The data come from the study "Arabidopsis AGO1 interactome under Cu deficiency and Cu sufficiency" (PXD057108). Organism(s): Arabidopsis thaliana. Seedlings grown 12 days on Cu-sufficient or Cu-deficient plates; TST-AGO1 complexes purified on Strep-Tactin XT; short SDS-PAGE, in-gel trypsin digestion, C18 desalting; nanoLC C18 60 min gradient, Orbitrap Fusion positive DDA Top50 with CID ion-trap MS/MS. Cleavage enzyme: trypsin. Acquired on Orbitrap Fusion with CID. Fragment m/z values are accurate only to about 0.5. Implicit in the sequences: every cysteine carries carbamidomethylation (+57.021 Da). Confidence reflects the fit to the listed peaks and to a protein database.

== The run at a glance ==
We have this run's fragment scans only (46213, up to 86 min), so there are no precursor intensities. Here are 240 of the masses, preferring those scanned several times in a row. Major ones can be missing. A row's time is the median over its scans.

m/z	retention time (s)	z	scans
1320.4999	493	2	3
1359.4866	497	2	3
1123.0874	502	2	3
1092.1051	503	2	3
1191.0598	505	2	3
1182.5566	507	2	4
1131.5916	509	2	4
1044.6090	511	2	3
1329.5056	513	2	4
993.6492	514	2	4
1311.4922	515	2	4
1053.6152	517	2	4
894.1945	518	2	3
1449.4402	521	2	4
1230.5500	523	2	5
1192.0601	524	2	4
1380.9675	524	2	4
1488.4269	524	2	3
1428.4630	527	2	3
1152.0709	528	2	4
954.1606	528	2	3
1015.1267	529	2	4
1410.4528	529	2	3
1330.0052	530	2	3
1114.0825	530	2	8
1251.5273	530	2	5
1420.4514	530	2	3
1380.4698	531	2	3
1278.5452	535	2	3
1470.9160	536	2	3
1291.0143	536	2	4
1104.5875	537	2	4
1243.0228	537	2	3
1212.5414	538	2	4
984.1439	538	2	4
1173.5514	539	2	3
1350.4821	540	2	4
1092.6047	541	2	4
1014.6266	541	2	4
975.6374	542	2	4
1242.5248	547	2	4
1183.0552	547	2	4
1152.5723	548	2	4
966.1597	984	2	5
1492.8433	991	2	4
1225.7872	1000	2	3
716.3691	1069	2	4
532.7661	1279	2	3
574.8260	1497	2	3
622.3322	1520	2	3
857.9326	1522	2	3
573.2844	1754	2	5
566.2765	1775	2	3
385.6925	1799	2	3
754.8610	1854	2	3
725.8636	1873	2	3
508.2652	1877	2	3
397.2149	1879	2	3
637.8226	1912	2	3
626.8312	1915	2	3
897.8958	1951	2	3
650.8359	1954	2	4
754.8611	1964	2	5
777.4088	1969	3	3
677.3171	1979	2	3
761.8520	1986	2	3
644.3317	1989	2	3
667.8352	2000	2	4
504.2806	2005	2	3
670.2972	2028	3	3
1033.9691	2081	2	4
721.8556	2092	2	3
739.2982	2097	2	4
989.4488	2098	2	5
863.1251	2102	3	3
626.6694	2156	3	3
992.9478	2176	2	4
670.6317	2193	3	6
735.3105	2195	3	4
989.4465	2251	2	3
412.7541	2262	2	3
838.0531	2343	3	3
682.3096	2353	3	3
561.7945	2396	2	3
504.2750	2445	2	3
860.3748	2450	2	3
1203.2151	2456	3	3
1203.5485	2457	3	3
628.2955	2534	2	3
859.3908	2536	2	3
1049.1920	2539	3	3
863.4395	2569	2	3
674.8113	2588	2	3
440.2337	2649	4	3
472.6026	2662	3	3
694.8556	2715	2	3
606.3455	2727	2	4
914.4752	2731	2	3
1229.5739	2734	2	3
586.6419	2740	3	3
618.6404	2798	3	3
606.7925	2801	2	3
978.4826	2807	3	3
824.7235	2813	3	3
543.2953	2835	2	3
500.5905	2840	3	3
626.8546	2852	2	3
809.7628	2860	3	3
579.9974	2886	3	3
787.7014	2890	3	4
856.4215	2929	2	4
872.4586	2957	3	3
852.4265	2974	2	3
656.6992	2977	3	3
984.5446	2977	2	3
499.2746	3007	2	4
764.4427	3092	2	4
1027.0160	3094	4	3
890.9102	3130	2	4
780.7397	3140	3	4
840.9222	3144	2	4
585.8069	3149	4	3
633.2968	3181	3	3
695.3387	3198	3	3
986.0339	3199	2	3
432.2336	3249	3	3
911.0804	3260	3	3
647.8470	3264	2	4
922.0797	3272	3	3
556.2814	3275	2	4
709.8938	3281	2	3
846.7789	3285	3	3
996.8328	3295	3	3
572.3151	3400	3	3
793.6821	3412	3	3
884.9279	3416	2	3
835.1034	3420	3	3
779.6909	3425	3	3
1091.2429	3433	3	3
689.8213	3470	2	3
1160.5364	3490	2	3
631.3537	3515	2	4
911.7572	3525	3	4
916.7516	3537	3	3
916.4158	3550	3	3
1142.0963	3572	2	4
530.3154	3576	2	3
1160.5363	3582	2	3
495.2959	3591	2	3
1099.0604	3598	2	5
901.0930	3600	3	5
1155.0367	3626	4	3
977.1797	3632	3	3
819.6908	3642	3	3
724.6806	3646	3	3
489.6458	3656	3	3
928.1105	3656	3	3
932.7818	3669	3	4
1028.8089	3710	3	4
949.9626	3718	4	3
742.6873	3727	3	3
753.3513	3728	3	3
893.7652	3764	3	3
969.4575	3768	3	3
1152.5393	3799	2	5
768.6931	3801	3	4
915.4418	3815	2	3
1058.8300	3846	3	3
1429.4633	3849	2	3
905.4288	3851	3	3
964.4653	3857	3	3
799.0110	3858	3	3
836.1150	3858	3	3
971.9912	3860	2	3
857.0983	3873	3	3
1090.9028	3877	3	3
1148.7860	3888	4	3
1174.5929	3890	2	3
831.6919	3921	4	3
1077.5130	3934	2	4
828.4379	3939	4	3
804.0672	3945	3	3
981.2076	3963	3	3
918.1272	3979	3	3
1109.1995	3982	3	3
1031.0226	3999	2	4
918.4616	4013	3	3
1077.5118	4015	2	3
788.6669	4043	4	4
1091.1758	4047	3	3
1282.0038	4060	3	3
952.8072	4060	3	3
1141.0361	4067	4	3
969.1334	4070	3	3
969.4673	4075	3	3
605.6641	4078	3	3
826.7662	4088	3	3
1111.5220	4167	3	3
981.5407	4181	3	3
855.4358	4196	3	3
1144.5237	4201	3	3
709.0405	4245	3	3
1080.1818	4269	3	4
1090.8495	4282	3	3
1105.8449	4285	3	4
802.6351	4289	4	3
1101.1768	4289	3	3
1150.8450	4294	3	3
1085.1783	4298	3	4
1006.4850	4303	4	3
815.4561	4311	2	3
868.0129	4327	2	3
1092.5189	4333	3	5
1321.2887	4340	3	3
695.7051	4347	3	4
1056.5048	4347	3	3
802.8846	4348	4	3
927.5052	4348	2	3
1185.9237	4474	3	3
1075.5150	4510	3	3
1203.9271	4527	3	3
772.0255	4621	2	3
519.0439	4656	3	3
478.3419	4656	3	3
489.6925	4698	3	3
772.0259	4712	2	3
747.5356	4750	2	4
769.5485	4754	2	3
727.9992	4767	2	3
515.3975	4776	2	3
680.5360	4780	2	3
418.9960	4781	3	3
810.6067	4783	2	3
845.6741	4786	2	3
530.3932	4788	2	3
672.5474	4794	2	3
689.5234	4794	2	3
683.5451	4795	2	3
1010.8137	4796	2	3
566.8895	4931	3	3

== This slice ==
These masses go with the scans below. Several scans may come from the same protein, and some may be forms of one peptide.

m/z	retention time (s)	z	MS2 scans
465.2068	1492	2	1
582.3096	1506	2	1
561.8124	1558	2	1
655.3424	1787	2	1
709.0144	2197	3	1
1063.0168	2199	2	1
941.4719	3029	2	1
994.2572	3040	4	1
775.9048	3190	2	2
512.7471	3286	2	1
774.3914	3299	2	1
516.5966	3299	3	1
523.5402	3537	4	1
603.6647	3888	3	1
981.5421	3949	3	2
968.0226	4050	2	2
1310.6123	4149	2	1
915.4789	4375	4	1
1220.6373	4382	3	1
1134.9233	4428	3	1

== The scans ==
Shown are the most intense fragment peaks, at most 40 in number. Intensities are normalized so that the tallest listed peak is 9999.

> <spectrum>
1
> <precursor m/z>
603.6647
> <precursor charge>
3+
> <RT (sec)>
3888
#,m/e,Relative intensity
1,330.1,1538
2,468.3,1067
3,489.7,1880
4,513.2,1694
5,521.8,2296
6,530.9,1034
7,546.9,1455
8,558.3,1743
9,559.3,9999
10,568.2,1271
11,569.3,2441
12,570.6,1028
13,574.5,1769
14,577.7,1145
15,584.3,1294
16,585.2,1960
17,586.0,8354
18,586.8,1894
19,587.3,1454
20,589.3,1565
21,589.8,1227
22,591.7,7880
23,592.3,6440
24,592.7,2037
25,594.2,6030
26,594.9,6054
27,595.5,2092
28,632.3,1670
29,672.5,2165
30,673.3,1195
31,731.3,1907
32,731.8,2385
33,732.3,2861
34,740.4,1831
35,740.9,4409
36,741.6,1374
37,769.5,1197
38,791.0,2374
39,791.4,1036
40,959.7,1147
What it could be:
1) DLTPEIVNAALNTPAAAK	good, 90%
Protein: Calcium-binding EF hand family protein (ATEH1, Q9LM78)
Annotated peaks: y6+ at 558.3 | y7+ at 672.5 | y15++ at 740.9 | y16++ at 791.0 | b3+ at 330.1 | b11++ at 569.3 | b9-H2O++ at 468.3

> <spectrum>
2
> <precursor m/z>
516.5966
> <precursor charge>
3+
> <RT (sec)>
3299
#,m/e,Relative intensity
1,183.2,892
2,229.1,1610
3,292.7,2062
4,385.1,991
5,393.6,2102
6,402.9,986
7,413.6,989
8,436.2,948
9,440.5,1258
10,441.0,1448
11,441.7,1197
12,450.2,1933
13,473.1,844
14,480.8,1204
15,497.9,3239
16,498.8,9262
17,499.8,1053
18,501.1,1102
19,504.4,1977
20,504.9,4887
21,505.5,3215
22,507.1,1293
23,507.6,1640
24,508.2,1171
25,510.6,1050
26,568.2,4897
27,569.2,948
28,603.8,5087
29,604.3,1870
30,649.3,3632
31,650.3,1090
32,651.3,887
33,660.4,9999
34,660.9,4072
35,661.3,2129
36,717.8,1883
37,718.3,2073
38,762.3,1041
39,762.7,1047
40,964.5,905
What it could be:
1) ADRIQSDLEELMK	good, 90%
Protein: Calcium-binding EF hand family protein (ATEH1, Q9LM78)
Annotated peaks: y5+ at 649.3 | y6+ at 762.3 | y8+ at 964.5 | y10++ at 603.8 | b5++ at 292.7 | b7++ at 393.6 | b8++ at 450.2 | y5+ 13C at 650.3

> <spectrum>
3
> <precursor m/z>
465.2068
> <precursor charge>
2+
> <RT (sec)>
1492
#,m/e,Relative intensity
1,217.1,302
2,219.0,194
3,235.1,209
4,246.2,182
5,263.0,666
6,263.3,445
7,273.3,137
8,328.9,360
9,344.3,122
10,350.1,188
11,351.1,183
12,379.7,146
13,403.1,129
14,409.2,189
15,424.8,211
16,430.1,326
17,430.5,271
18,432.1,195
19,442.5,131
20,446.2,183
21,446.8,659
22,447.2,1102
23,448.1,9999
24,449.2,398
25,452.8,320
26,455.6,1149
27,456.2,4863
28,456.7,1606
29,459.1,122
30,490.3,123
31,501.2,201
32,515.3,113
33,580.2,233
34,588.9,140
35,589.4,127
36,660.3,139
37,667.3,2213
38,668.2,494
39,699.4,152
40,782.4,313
What it could be:
1) FDSMNSTK	good, 95%
Protein: Calcium-binding EF hand family protein (ATEH1, Q9LM78)
Annotated peaks: y5+ at 580.2 | y6+ at 667.3 | y7+ at 782.4 | b2+ at 263.0 | a2+ at 235.1 | p-H2O++ at 456.2 | y6+ 13C at 668.2

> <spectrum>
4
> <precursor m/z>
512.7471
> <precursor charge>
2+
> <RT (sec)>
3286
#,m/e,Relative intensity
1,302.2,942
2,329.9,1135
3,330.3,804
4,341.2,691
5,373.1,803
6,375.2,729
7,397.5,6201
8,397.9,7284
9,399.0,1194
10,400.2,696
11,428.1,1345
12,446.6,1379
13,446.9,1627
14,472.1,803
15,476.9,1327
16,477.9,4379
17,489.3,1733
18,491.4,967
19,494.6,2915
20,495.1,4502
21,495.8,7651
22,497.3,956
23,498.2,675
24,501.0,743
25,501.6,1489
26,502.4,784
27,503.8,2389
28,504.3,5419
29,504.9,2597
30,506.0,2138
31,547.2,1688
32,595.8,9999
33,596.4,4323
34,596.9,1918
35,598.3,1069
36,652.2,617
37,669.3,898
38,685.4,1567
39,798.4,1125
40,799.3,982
What it could be:
1) [-17.0265]-QNFYNSLR	good, 90%
Protein: Calcium-binding EF hand family protein (ATEH1, Q9LM78)
Annotated peaks: y3+ at 375.2 | y4+ at 489.3 | y5+ at 652.2 | b3+ at 373.1 | p-H2O++ at 503.8

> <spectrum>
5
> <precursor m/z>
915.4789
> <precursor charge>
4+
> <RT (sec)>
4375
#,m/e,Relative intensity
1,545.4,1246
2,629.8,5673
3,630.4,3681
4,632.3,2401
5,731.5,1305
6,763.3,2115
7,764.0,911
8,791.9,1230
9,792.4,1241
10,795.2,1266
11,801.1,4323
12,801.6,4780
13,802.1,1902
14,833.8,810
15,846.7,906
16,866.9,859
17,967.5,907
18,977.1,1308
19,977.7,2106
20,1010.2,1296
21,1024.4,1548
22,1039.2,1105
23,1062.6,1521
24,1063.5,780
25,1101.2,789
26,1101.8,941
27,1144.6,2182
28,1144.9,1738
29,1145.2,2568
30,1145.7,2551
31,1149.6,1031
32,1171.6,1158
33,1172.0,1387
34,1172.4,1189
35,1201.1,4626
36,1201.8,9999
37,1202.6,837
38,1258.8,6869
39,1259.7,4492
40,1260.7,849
What it could be:
1) EKDIVKEGQVLCYIEQLGGQIPVESDVSGEIVK	good, 90%
Protein: Is a member of the PF|00364 Biotin-requiring enzymes family (BLP1, Q8VZ68)
Annotated peaks: y5+ at 545.4 | y6+ at 632.3 | y7+ at 731.5 | y10+ at 1062.6 | y12+ at 1258.8 | y12++ at 629.8 | b20++ at 1144.9 | b21++ at 1201.1 | b21+++ at 801.1 | b22+++ at 833.8 | b27+++ at 1010.2 | b28+++ at 1039.2 | b30+++ at 1101.2 | y10+ 13C at 1063.5 | y12+ 13C at 1259.7

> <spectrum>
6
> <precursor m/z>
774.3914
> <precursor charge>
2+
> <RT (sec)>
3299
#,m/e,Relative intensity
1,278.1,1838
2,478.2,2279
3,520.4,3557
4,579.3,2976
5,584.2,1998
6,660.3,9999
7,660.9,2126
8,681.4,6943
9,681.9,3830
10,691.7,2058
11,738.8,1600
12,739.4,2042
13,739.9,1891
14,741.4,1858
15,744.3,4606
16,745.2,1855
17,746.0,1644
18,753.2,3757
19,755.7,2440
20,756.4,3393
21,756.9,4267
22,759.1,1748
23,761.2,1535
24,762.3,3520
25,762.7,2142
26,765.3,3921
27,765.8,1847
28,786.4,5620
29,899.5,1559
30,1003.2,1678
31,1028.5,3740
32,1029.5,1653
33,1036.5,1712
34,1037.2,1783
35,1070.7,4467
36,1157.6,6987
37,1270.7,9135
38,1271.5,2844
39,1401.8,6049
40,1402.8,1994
What it could be:
1) ADRIQSDLEELMK	firm, 99%
Protein: Calcium-binding EF hand family protein (ATEH1, Q9LM78)
Annotated peaks: y2+ at 278.1 | y4+ at 520.4 | y6+ at 762.3 | y11++ at 681.4 | y12++ at 738.8 | b7+ at 786.4 | b8+ at 899.5 | b9+ at 1028.5 | b10+ at 1157.6 | b10++ at 579.3 | b11+ at 1270.7 | b12+ at 1401.8 | p-H2O++ at 765.3 | b9+ 13C at 1029.5 | b11+ 13C at 1271.5 | b12+ 13C at 1402.8

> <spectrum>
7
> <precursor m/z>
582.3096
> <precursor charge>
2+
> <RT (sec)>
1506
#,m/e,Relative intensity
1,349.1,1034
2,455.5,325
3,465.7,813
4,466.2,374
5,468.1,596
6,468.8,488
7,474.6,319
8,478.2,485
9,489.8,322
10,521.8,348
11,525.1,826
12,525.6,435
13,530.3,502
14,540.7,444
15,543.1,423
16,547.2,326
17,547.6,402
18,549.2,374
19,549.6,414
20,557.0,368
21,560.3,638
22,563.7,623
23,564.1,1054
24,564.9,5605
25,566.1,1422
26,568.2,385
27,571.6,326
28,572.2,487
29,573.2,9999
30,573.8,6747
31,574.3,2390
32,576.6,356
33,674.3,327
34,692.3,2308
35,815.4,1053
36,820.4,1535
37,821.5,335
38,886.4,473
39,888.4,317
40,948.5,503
What it could be:
1) NTQKITEAMK	firm, 99%
Protein: ATP synthase gamma chain 1, chloroplastic (ATPC1, Q01908)
Annotated peaks: y3+ at 349.1 | y4+ at 478.2 | y6+ at 692.3 | y7+ at 820.4 | y8+ at 948.5 | y9++ at 525.1 | b7+ at 815.4 | b8+ at 886.4 | y6-H2O+ at 674.3 | y8-H2O++ at 465.7 | b5-NH3+ at 568.2 | p-H2O++ at 573.2 | y7+ 13C at 821.5

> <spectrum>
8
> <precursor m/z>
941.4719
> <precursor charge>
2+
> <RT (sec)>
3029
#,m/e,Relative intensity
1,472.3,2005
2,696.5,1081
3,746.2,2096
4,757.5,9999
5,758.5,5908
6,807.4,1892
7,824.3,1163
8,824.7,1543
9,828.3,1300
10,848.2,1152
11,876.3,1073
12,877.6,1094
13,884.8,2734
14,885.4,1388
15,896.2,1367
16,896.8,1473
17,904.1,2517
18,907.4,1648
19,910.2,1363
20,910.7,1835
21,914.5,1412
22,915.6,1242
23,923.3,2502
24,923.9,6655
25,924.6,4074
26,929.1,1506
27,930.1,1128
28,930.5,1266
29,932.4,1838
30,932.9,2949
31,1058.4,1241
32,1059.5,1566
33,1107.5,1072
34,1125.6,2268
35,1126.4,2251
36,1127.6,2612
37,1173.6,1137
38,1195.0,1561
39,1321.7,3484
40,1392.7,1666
What it could be:
1) KSQFAFDDSVPSTPLSR	good, 90%
Protein: Calcium-binding EF hand family protein (ATEH1, Q9LM78)
Annotated peaks: y4+ at 472.3 | y7+ at 757.5 | y10+ at 1058.4 | y11+ at 1173.6 | y13++ at 696.5 | y16++ at 877.6 | b7+ at 824.3 | b10+ at 1125.6 | b7-NH3+ at 807.4 | b10-H2O+ at 1107.5 | b13-H2O+ at 1392.7 | p-H2O++ at 932.4 | y7+ 13C at 758.5

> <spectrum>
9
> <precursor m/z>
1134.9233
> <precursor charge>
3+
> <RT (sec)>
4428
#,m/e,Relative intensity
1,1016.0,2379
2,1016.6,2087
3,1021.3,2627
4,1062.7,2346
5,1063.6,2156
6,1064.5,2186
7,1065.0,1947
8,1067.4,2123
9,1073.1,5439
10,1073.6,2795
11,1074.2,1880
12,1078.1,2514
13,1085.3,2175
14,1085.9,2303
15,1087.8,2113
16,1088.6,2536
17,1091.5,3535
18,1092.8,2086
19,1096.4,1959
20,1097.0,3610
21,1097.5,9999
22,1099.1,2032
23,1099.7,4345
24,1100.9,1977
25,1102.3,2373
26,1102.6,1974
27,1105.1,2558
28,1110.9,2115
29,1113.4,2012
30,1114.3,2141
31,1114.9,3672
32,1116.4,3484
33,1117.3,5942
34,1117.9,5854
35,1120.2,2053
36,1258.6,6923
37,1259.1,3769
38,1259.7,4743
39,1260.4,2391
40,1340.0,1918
What it could be:
1) DIVKEGQVLCYIEQLGGQIPVESDVSGEIVK picked at isotope +1	speculative, 25%
Protein: Is a member of the PF|00364 Biotin-requiring enzymes family (BLP1, Q8VZ68), if the peptide is right
Annotated peaks: y10+ at 1062.7 | y12+ at 1258.6

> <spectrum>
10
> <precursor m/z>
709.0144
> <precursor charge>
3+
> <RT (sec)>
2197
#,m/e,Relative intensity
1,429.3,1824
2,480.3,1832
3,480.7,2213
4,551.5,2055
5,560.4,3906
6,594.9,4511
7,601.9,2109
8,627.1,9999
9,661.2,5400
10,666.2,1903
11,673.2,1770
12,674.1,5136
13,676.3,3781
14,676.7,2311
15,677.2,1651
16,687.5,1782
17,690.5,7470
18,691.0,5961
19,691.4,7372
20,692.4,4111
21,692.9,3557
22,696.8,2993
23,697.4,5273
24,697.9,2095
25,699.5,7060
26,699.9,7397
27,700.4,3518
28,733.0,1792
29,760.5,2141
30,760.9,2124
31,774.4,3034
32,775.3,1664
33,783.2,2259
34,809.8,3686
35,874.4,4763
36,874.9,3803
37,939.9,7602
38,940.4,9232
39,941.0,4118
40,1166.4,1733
What it could be:
1) VFMEVDSDKDGKITGEQAR	firm, 99%
Protein: Calcium-binding EF hand family protein (ATEH1, Q9LM78)
Annotated peaks: y5+ at 560.4 | y6+ at 661.2 | y7+ at 774.4 | y9++ at 480.7 | y11++ at 601.9 | y14++ at 760.5 | y15++ at 809.8 | y16++ at 874.4 | y17++ at 939.9 | y17+++ at 627.1 | b10+ at 1166.4 | b12++ at 676.7 | b13++ at 733.0 | b14++ at 783.2 | y7+ 13C at 775.3

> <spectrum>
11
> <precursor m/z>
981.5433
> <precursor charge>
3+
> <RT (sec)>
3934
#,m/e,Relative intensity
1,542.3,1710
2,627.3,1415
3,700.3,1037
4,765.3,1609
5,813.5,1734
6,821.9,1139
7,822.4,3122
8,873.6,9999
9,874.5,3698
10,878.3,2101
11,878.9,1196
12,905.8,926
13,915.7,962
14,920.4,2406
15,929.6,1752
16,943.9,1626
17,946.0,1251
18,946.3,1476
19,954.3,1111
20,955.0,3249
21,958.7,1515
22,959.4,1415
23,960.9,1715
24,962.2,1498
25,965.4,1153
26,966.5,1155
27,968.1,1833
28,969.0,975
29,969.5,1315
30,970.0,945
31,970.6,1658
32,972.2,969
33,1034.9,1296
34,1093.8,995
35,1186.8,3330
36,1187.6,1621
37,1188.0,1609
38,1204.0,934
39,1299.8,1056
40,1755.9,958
What it could be:
1) ILREDGEPVGYNDALITVLPSFPGIKK picked at isotope +1	good, 90%
Protein: Is a member of the PF|00364 Biotin-requiring enzymes family (BLP1, Q8VZ68)
Annotated peaks: y5+ at 542.3 | y8+ at 873.6 | y11+ at 1186.8 | y12+ at 1299.8 | y26+++ at 943.9 | b5+ at 627.3 | b7+ at 813.5 | b14++ at 765.3 | b15++ at 822.4 | b16+ at 1755.9 | b16++ at 878.3 | y8+ 13C at 874.5

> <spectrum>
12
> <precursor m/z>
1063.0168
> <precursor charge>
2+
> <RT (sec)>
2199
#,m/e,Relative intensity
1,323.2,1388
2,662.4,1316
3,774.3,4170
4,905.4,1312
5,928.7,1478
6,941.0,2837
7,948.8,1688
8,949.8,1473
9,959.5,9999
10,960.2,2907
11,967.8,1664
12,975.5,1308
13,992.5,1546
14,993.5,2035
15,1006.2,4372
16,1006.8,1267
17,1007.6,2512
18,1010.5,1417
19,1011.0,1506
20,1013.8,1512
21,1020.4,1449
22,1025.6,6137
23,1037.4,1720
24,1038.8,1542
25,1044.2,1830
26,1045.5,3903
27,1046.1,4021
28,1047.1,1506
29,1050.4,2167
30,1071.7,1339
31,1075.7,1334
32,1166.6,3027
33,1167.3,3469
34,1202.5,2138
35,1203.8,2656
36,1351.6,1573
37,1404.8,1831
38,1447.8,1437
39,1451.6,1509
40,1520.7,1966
What it could be:
1) VFMEVDSDKDGKITGEQAR	good, 90%
Protein: Calcium-binding EF hand family protein (ATEH1, Q9LM78)
Annotated peaks: y7+ at 774.3 | y9+ at 959.5 | y11+ at 1202.5 | y13+ at 1404.8 | y18++ at 1013.8 | b10+ at 1166.6 | b12+ at 1351.6 | b8-H2O+ at 905.4 | b13-NH3+ at 1447.8

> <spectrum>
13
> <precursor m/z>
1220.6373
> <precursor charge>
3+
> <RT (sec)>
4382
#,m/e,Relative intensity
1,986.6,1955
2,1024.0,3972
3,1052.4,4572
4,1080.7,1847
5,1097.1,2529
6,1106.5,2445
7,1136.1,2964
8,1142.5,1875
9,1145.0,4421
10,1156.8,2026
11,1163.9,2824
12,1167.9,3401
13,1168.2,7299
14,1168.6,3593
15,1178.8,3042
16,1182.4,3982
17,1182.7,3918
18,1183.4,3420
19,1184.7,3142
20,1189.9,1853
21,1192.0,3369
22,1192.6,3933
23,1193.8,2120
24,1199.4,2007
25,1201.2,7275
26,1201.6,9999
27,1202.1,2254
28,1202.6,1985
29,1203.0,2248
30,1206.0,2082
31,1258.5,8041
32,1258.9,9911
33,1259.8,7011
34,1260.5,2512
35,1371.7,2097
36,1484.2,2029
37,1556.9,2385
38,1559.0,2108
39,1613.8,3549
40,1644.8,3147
What it could be:
1) EKDIVKEGQVLCYIEQLGGQIPVESDVSGEIVK picked at isotope +1	tentative, 60%
Protein: Is a member of the PF|00364 Biotin-requiring enzymes family (BLP1, Q8VZ68), if the peptide is right
Annotated peaks: y12+ at 1258.9 | y13+ at 1371.7 | y15+ at 1556.9 | y16+ at 1613.8 | b17++ at 1024.0 | b18++ at 1052.4 | b19++ at 1080.7 | b20++ at 1145.0 | b21++ at 1201.2 | y12+ 13C at 1259.8

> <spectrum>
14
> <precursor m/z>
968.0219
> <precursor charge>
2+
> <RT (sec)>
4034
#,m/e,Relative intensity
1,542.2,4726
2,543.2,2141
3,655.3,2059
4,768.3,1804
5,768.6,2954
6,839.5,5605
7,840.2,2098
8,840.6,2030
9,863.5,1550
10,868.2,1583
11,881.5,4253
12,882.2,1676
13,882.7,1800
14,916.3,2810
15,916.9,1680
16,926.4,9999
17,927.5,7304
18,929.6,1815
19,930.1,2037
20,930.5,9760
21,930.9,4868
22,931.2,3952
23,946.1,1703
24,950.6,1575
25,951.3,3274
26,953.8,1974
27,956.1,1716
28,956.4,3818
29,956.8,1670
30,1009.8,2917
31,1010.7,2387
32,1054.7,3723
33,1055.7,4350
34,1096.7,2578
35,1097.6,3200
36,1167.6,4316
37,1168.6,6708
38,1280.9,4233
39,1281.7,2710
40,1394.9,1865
What it could be:
1) AADQGLVILQSPTVGYFR	good, 90%
Protein: Is a member of the PF|00364 Biotin-requiring enzymes family (BLP1, Q8VZ68)
Annotated peaks: y4+ at 542.2 | y7+ at 839.5 | y8+ at 926.4 | y9+ at 1054.7 | y10+ at 1167.6 | y11+ at 1280.9 | b7+ at 655.3 | b8+ at 768.6 | b9+ at 881.5 | b10+ at 1009.8 | b11+ at 1096.7 | b9-H2O+ at 863.5 | y4+ 13C at 543.2 | y8+ 13C at 927.5 | b10+ 13C at 1010.7 | y11+ 13C at 1281.7

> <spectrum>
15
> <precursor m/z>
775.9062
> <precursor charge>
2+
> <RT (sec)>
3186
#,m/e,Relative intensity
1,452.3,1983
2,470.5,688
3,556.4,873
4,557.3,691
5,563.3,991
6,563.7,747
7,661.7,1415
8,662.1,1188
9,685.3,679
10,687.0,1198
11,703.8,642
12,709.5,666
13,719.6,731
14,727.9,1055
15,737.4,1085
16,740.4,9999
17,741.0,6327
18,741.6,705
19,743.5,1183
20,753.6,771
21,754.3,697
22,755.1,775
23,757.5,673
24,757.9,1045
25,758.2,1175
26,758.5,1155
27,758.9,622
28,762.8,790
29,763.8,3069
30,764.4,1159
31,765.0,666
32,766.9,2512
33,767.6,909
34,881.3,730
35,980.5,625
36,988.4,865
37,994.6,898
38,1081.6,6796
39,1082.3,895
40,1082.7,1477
What it could be:
1) SLNEILGSSSSLTSR	good, 90%
Protein: Zinc finger protein VAR3, chloroplastic (VAR3, Q8S9K3)
Annotated peaks: y5+ at 563.3 | y7+ at 737.4 | y9+ at 881.3 | y10+ at 994.6 | b10+ at 988.4 | b7-H2O+ at 709.5 | p-H2O++ at 766.9

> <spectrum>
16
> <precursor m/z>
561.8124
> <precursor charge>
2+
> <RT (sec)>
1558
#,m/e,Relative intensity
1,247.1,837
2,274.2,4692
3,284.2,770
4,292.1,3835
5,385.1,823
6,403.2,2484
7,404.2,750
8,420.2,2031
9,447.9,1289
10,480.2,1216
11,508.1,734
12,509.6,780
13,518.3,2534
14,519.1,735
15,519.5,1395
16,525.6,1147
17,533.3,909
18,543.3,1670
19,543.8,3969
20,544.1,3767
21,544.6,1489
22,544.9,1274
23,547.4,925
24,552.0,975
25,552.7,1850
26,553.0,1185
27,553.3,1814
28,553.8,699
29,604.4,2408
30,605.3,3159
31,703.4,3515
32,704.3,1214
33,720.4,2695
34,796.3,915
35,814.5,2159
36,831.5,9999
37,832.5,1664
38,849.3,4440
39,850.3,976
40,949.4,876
What it could be:
1) YKQVAEIGSK	firm, 99%
Protein: Calcium-binding EF hand family protein (ATEH1, Q9LM78)
Annotated peaks: y5+ at 533.3 | y6+ at 604.4 | y7+ at 703.4 | y8+ at 831.5 | b2+ at 292.1 | b3+ at 420.2 | b7+ at 832.5 | b2-H2O+ at 274.2 | b3-NH3+ at 403.2 | b7-H2O+ or y8-NH3+ at 814.5 | p-H2O++ at 552.7 | y7+ 13C at 704.3

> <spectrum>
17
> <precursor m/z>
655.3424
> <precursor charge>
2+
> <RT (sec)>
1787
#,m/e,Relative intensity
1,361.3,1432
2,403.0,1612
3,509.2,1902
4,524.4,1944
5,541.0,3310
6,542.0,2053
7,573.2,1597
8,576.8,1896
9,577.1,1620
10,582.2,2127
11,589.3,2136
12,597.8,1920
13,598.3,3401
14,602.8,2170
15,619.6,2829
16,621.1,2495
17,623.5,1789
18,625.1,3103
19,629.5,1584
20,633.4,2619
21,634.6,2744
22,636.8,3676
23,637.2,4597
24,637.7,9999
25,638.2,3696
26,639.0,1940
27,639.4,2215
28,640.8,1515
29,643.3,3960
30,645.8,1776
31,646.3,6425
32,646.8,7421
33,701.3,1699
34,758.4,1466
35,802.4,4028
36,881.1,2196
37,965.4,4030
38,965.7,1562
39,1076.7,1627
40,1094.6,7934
What it could be:
1) SKEYTQGLVER	firm, 99%
Protein: hypothetical protein (AT9943_LOCUS16979, A0A7G2F1J5)
Annotated peaks: y3+ at 403.0 | y5+ at 573.2 | y6+ at 701.3 | y7+ at 802.4 | y8+ at 965.4 | y9+ at 1094.6 | p-H2O++ at 646.3

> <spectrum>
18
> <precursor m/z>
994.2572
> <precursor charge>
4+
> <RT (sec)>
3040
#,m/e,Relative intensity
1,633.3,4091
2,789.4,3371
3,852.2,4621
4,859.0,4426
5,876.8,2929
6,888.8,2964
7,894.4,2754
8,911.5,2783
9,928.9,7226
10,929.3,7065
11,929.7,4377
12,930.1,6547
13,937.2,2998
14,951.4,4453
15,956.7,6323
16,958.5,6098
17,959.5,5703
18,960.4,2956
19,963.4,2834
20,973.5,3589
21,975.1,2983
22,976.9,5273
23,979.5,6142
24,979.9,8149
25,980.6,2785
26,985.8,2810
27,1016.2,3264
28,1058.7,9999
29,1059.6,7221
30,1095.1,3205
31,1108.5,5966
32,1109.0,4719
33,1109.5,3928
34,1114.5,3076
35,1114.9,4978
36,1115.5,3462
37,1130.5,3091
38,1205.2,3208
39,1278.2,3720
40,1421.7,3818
What it could be:
1) LTDESSPPPQQIQPVVAASATPEGVHTNGSATSSSLAITK	tentative, 60%
Protein: Is a member of the PF|00364 Biotin-requiring enzymes family (BLP1, Q8VZ68), if the peptide is right
Annotated peaks: y20++ at 979.9 | y22++ at 1058.7 | y30+++ at 975.1 | y34+++ at 1114.9 | b6+ at 633.3 | b13+ at 1421.7 | b22++ at 1108.5 | y28-H2O+++ or y28-NH3+++ at 888.8 | b17++ or y28+++ at 894.4

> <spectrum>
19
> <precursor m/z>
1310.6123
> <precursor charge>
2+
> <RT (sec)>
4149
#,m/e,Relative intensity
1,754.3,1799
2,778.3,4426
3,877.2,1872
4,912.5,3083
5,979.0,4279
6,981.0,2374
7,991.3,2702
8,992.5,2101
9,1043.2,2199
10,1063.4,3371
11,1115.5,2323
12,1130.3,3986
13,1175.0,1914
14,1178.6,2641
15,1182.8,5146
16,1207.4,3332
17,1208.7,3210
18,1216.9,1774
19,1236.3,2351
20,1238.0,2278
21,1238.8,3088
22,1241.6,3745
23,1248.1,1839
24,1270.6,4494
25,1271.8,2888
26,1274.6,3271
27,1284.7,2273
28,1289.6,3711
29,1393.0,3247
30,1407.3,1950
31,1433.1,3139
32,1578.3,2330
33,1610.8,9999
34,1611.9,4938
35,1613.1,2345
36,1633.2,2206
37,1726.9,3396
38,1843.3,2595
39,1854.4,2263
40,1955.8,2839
What it could be:
1) QQFPYMVDPNTGVSMYESDGIIK picked at isotope +1	tentative, 60%
Protein: GST N-terminal domain-containing protein (Q8LAP7), if the peptide is right
Annotated peaks: y11+ at 1241.6 | y15+ at 1610.8 | y18+ at 1955.8 | b6-NH3+ at 778.3 | b7-NH3+ at 877.2 | b8-H2O+ at 991.3 | y15+ 13C at 1611.9

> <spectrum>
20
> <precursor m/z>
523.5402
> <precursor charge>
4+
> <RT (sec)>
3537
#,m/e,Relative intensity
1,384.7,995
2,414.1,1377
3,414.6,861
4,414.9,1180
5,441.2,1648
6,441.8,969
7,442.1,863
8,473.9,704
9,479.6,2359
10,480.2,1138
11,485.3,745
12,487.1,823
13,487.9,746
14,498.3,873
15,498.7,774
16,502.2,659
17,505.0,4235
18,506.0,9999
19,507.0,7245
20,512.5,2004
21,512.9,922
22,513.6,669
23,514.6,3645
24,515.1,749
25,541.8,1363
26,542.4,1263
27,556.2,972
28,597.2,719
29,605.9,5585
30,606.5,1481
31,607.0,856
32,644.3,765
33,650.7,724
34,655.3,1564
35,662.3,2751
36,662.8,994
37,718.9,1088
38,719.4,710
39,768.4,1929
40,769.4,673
What it could be:
1) AADQGLVILQSPTVGYFRR	good, 90%
Protein: Is a member of the PF|00364 Biotin-requiring enzymes family (BLP1, Q8VZ68)
Annotated peaks: y8++ at 498.3 | y9++ at 541.8 | y10++ at 605.9 | y11++ at 662.3 | y12++ at 718.9 | b6+ at 556.2 | b7+ at 655.3 | b9++ at 441.2 | b10++ at 505.0 | b8+ or y13++ at 768.4

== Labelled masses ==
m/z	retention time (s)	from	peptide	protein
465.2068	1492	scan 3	FDSMNSTK	ATEH1
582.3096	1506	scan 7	NTQKITEAMK	ATPC1
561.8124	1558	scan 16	YKQVAEIGSK	ATEH1
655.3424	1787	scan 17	SKEYTQGLVER	hypothetical protein (A0A7G2F1J5)
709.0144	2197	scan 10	VFMEVDSDKDGKITGEQAR	ATEH1
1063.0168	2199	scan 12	VFMEVDSDKDGKITGEQAR	ATEH1
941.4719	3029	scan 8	KSQFAFDDSVPSTPLSR	ATEH1
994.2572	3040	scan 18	LTDESSPPPQQIQPVVAASATPEGVHTNGSATSSSLAITK (uncertain)	BLP1, if the peptide is right
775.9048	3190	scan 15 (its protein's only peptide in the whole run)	SLNEILGSSSSLTSR	VAR3 (rests on one peptide)
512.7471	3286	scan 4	[-17.0265]-QNFYNSLR	ATEH1
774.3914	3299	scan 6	ADRIQSDLEELMK	ATEH1
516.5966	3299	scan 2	ADRIQSDLEELMK	ATEH1
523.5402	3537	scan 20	AADQGLVILQSPTVGYFRR	BLP1
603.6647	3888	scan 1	DLTPEIVNAALNTPAAAK	ATEH1
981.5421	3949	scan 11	ILREDGEPVGYNDALITVLPSFPGIKK picked at isotope +1	BLP1
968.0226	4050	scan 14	AADQGLVILQSPTVGYFR	BLP1
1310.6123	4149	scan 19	QQFPYMVDPNTGVSMYESDGIIK picked at isotope +1 (uncertain)	GST N-terminal domain-containing protein (Q8LAP7), if the peptide is right
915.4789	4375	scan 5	EKDIVKEGQVLCYIEQLGGQIPVESDVSGEIVK	BLP1
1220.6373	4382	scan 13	EKDIVKEGQVLCYIEQLGGQIPVESDVSGEIVK picked at isotope +1 (uncertain)	BLP1, if the peptide is right
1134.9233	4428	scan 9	DIVKEGQVLCYIEQLGGQIPVESDVSGEIVK picked at isotope +1 (only a guess)	BLP1, if the peptide is right

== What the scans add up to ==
- Scans 1, 2, 3, 4, 6, 8, 10, 12 and 16: 7 peptides of Calcium-binding EF hand family protein (ATEH1, Q9LM78). These scans cover residues 63-70, 80-97, 366-384, 601-610, 649-661, 858-874 and 972-979 of its 1019 residues.
- Scans 5, 11, 14 and 20: 4 peptides of Is a member of the PF|00364 Biotin-requiring enzymes family (BLP1, Q8VZ68). These scans cover residues 180-198 and 213-272 of its 274 residues. Scans 9, 13 and 18 may belong here too.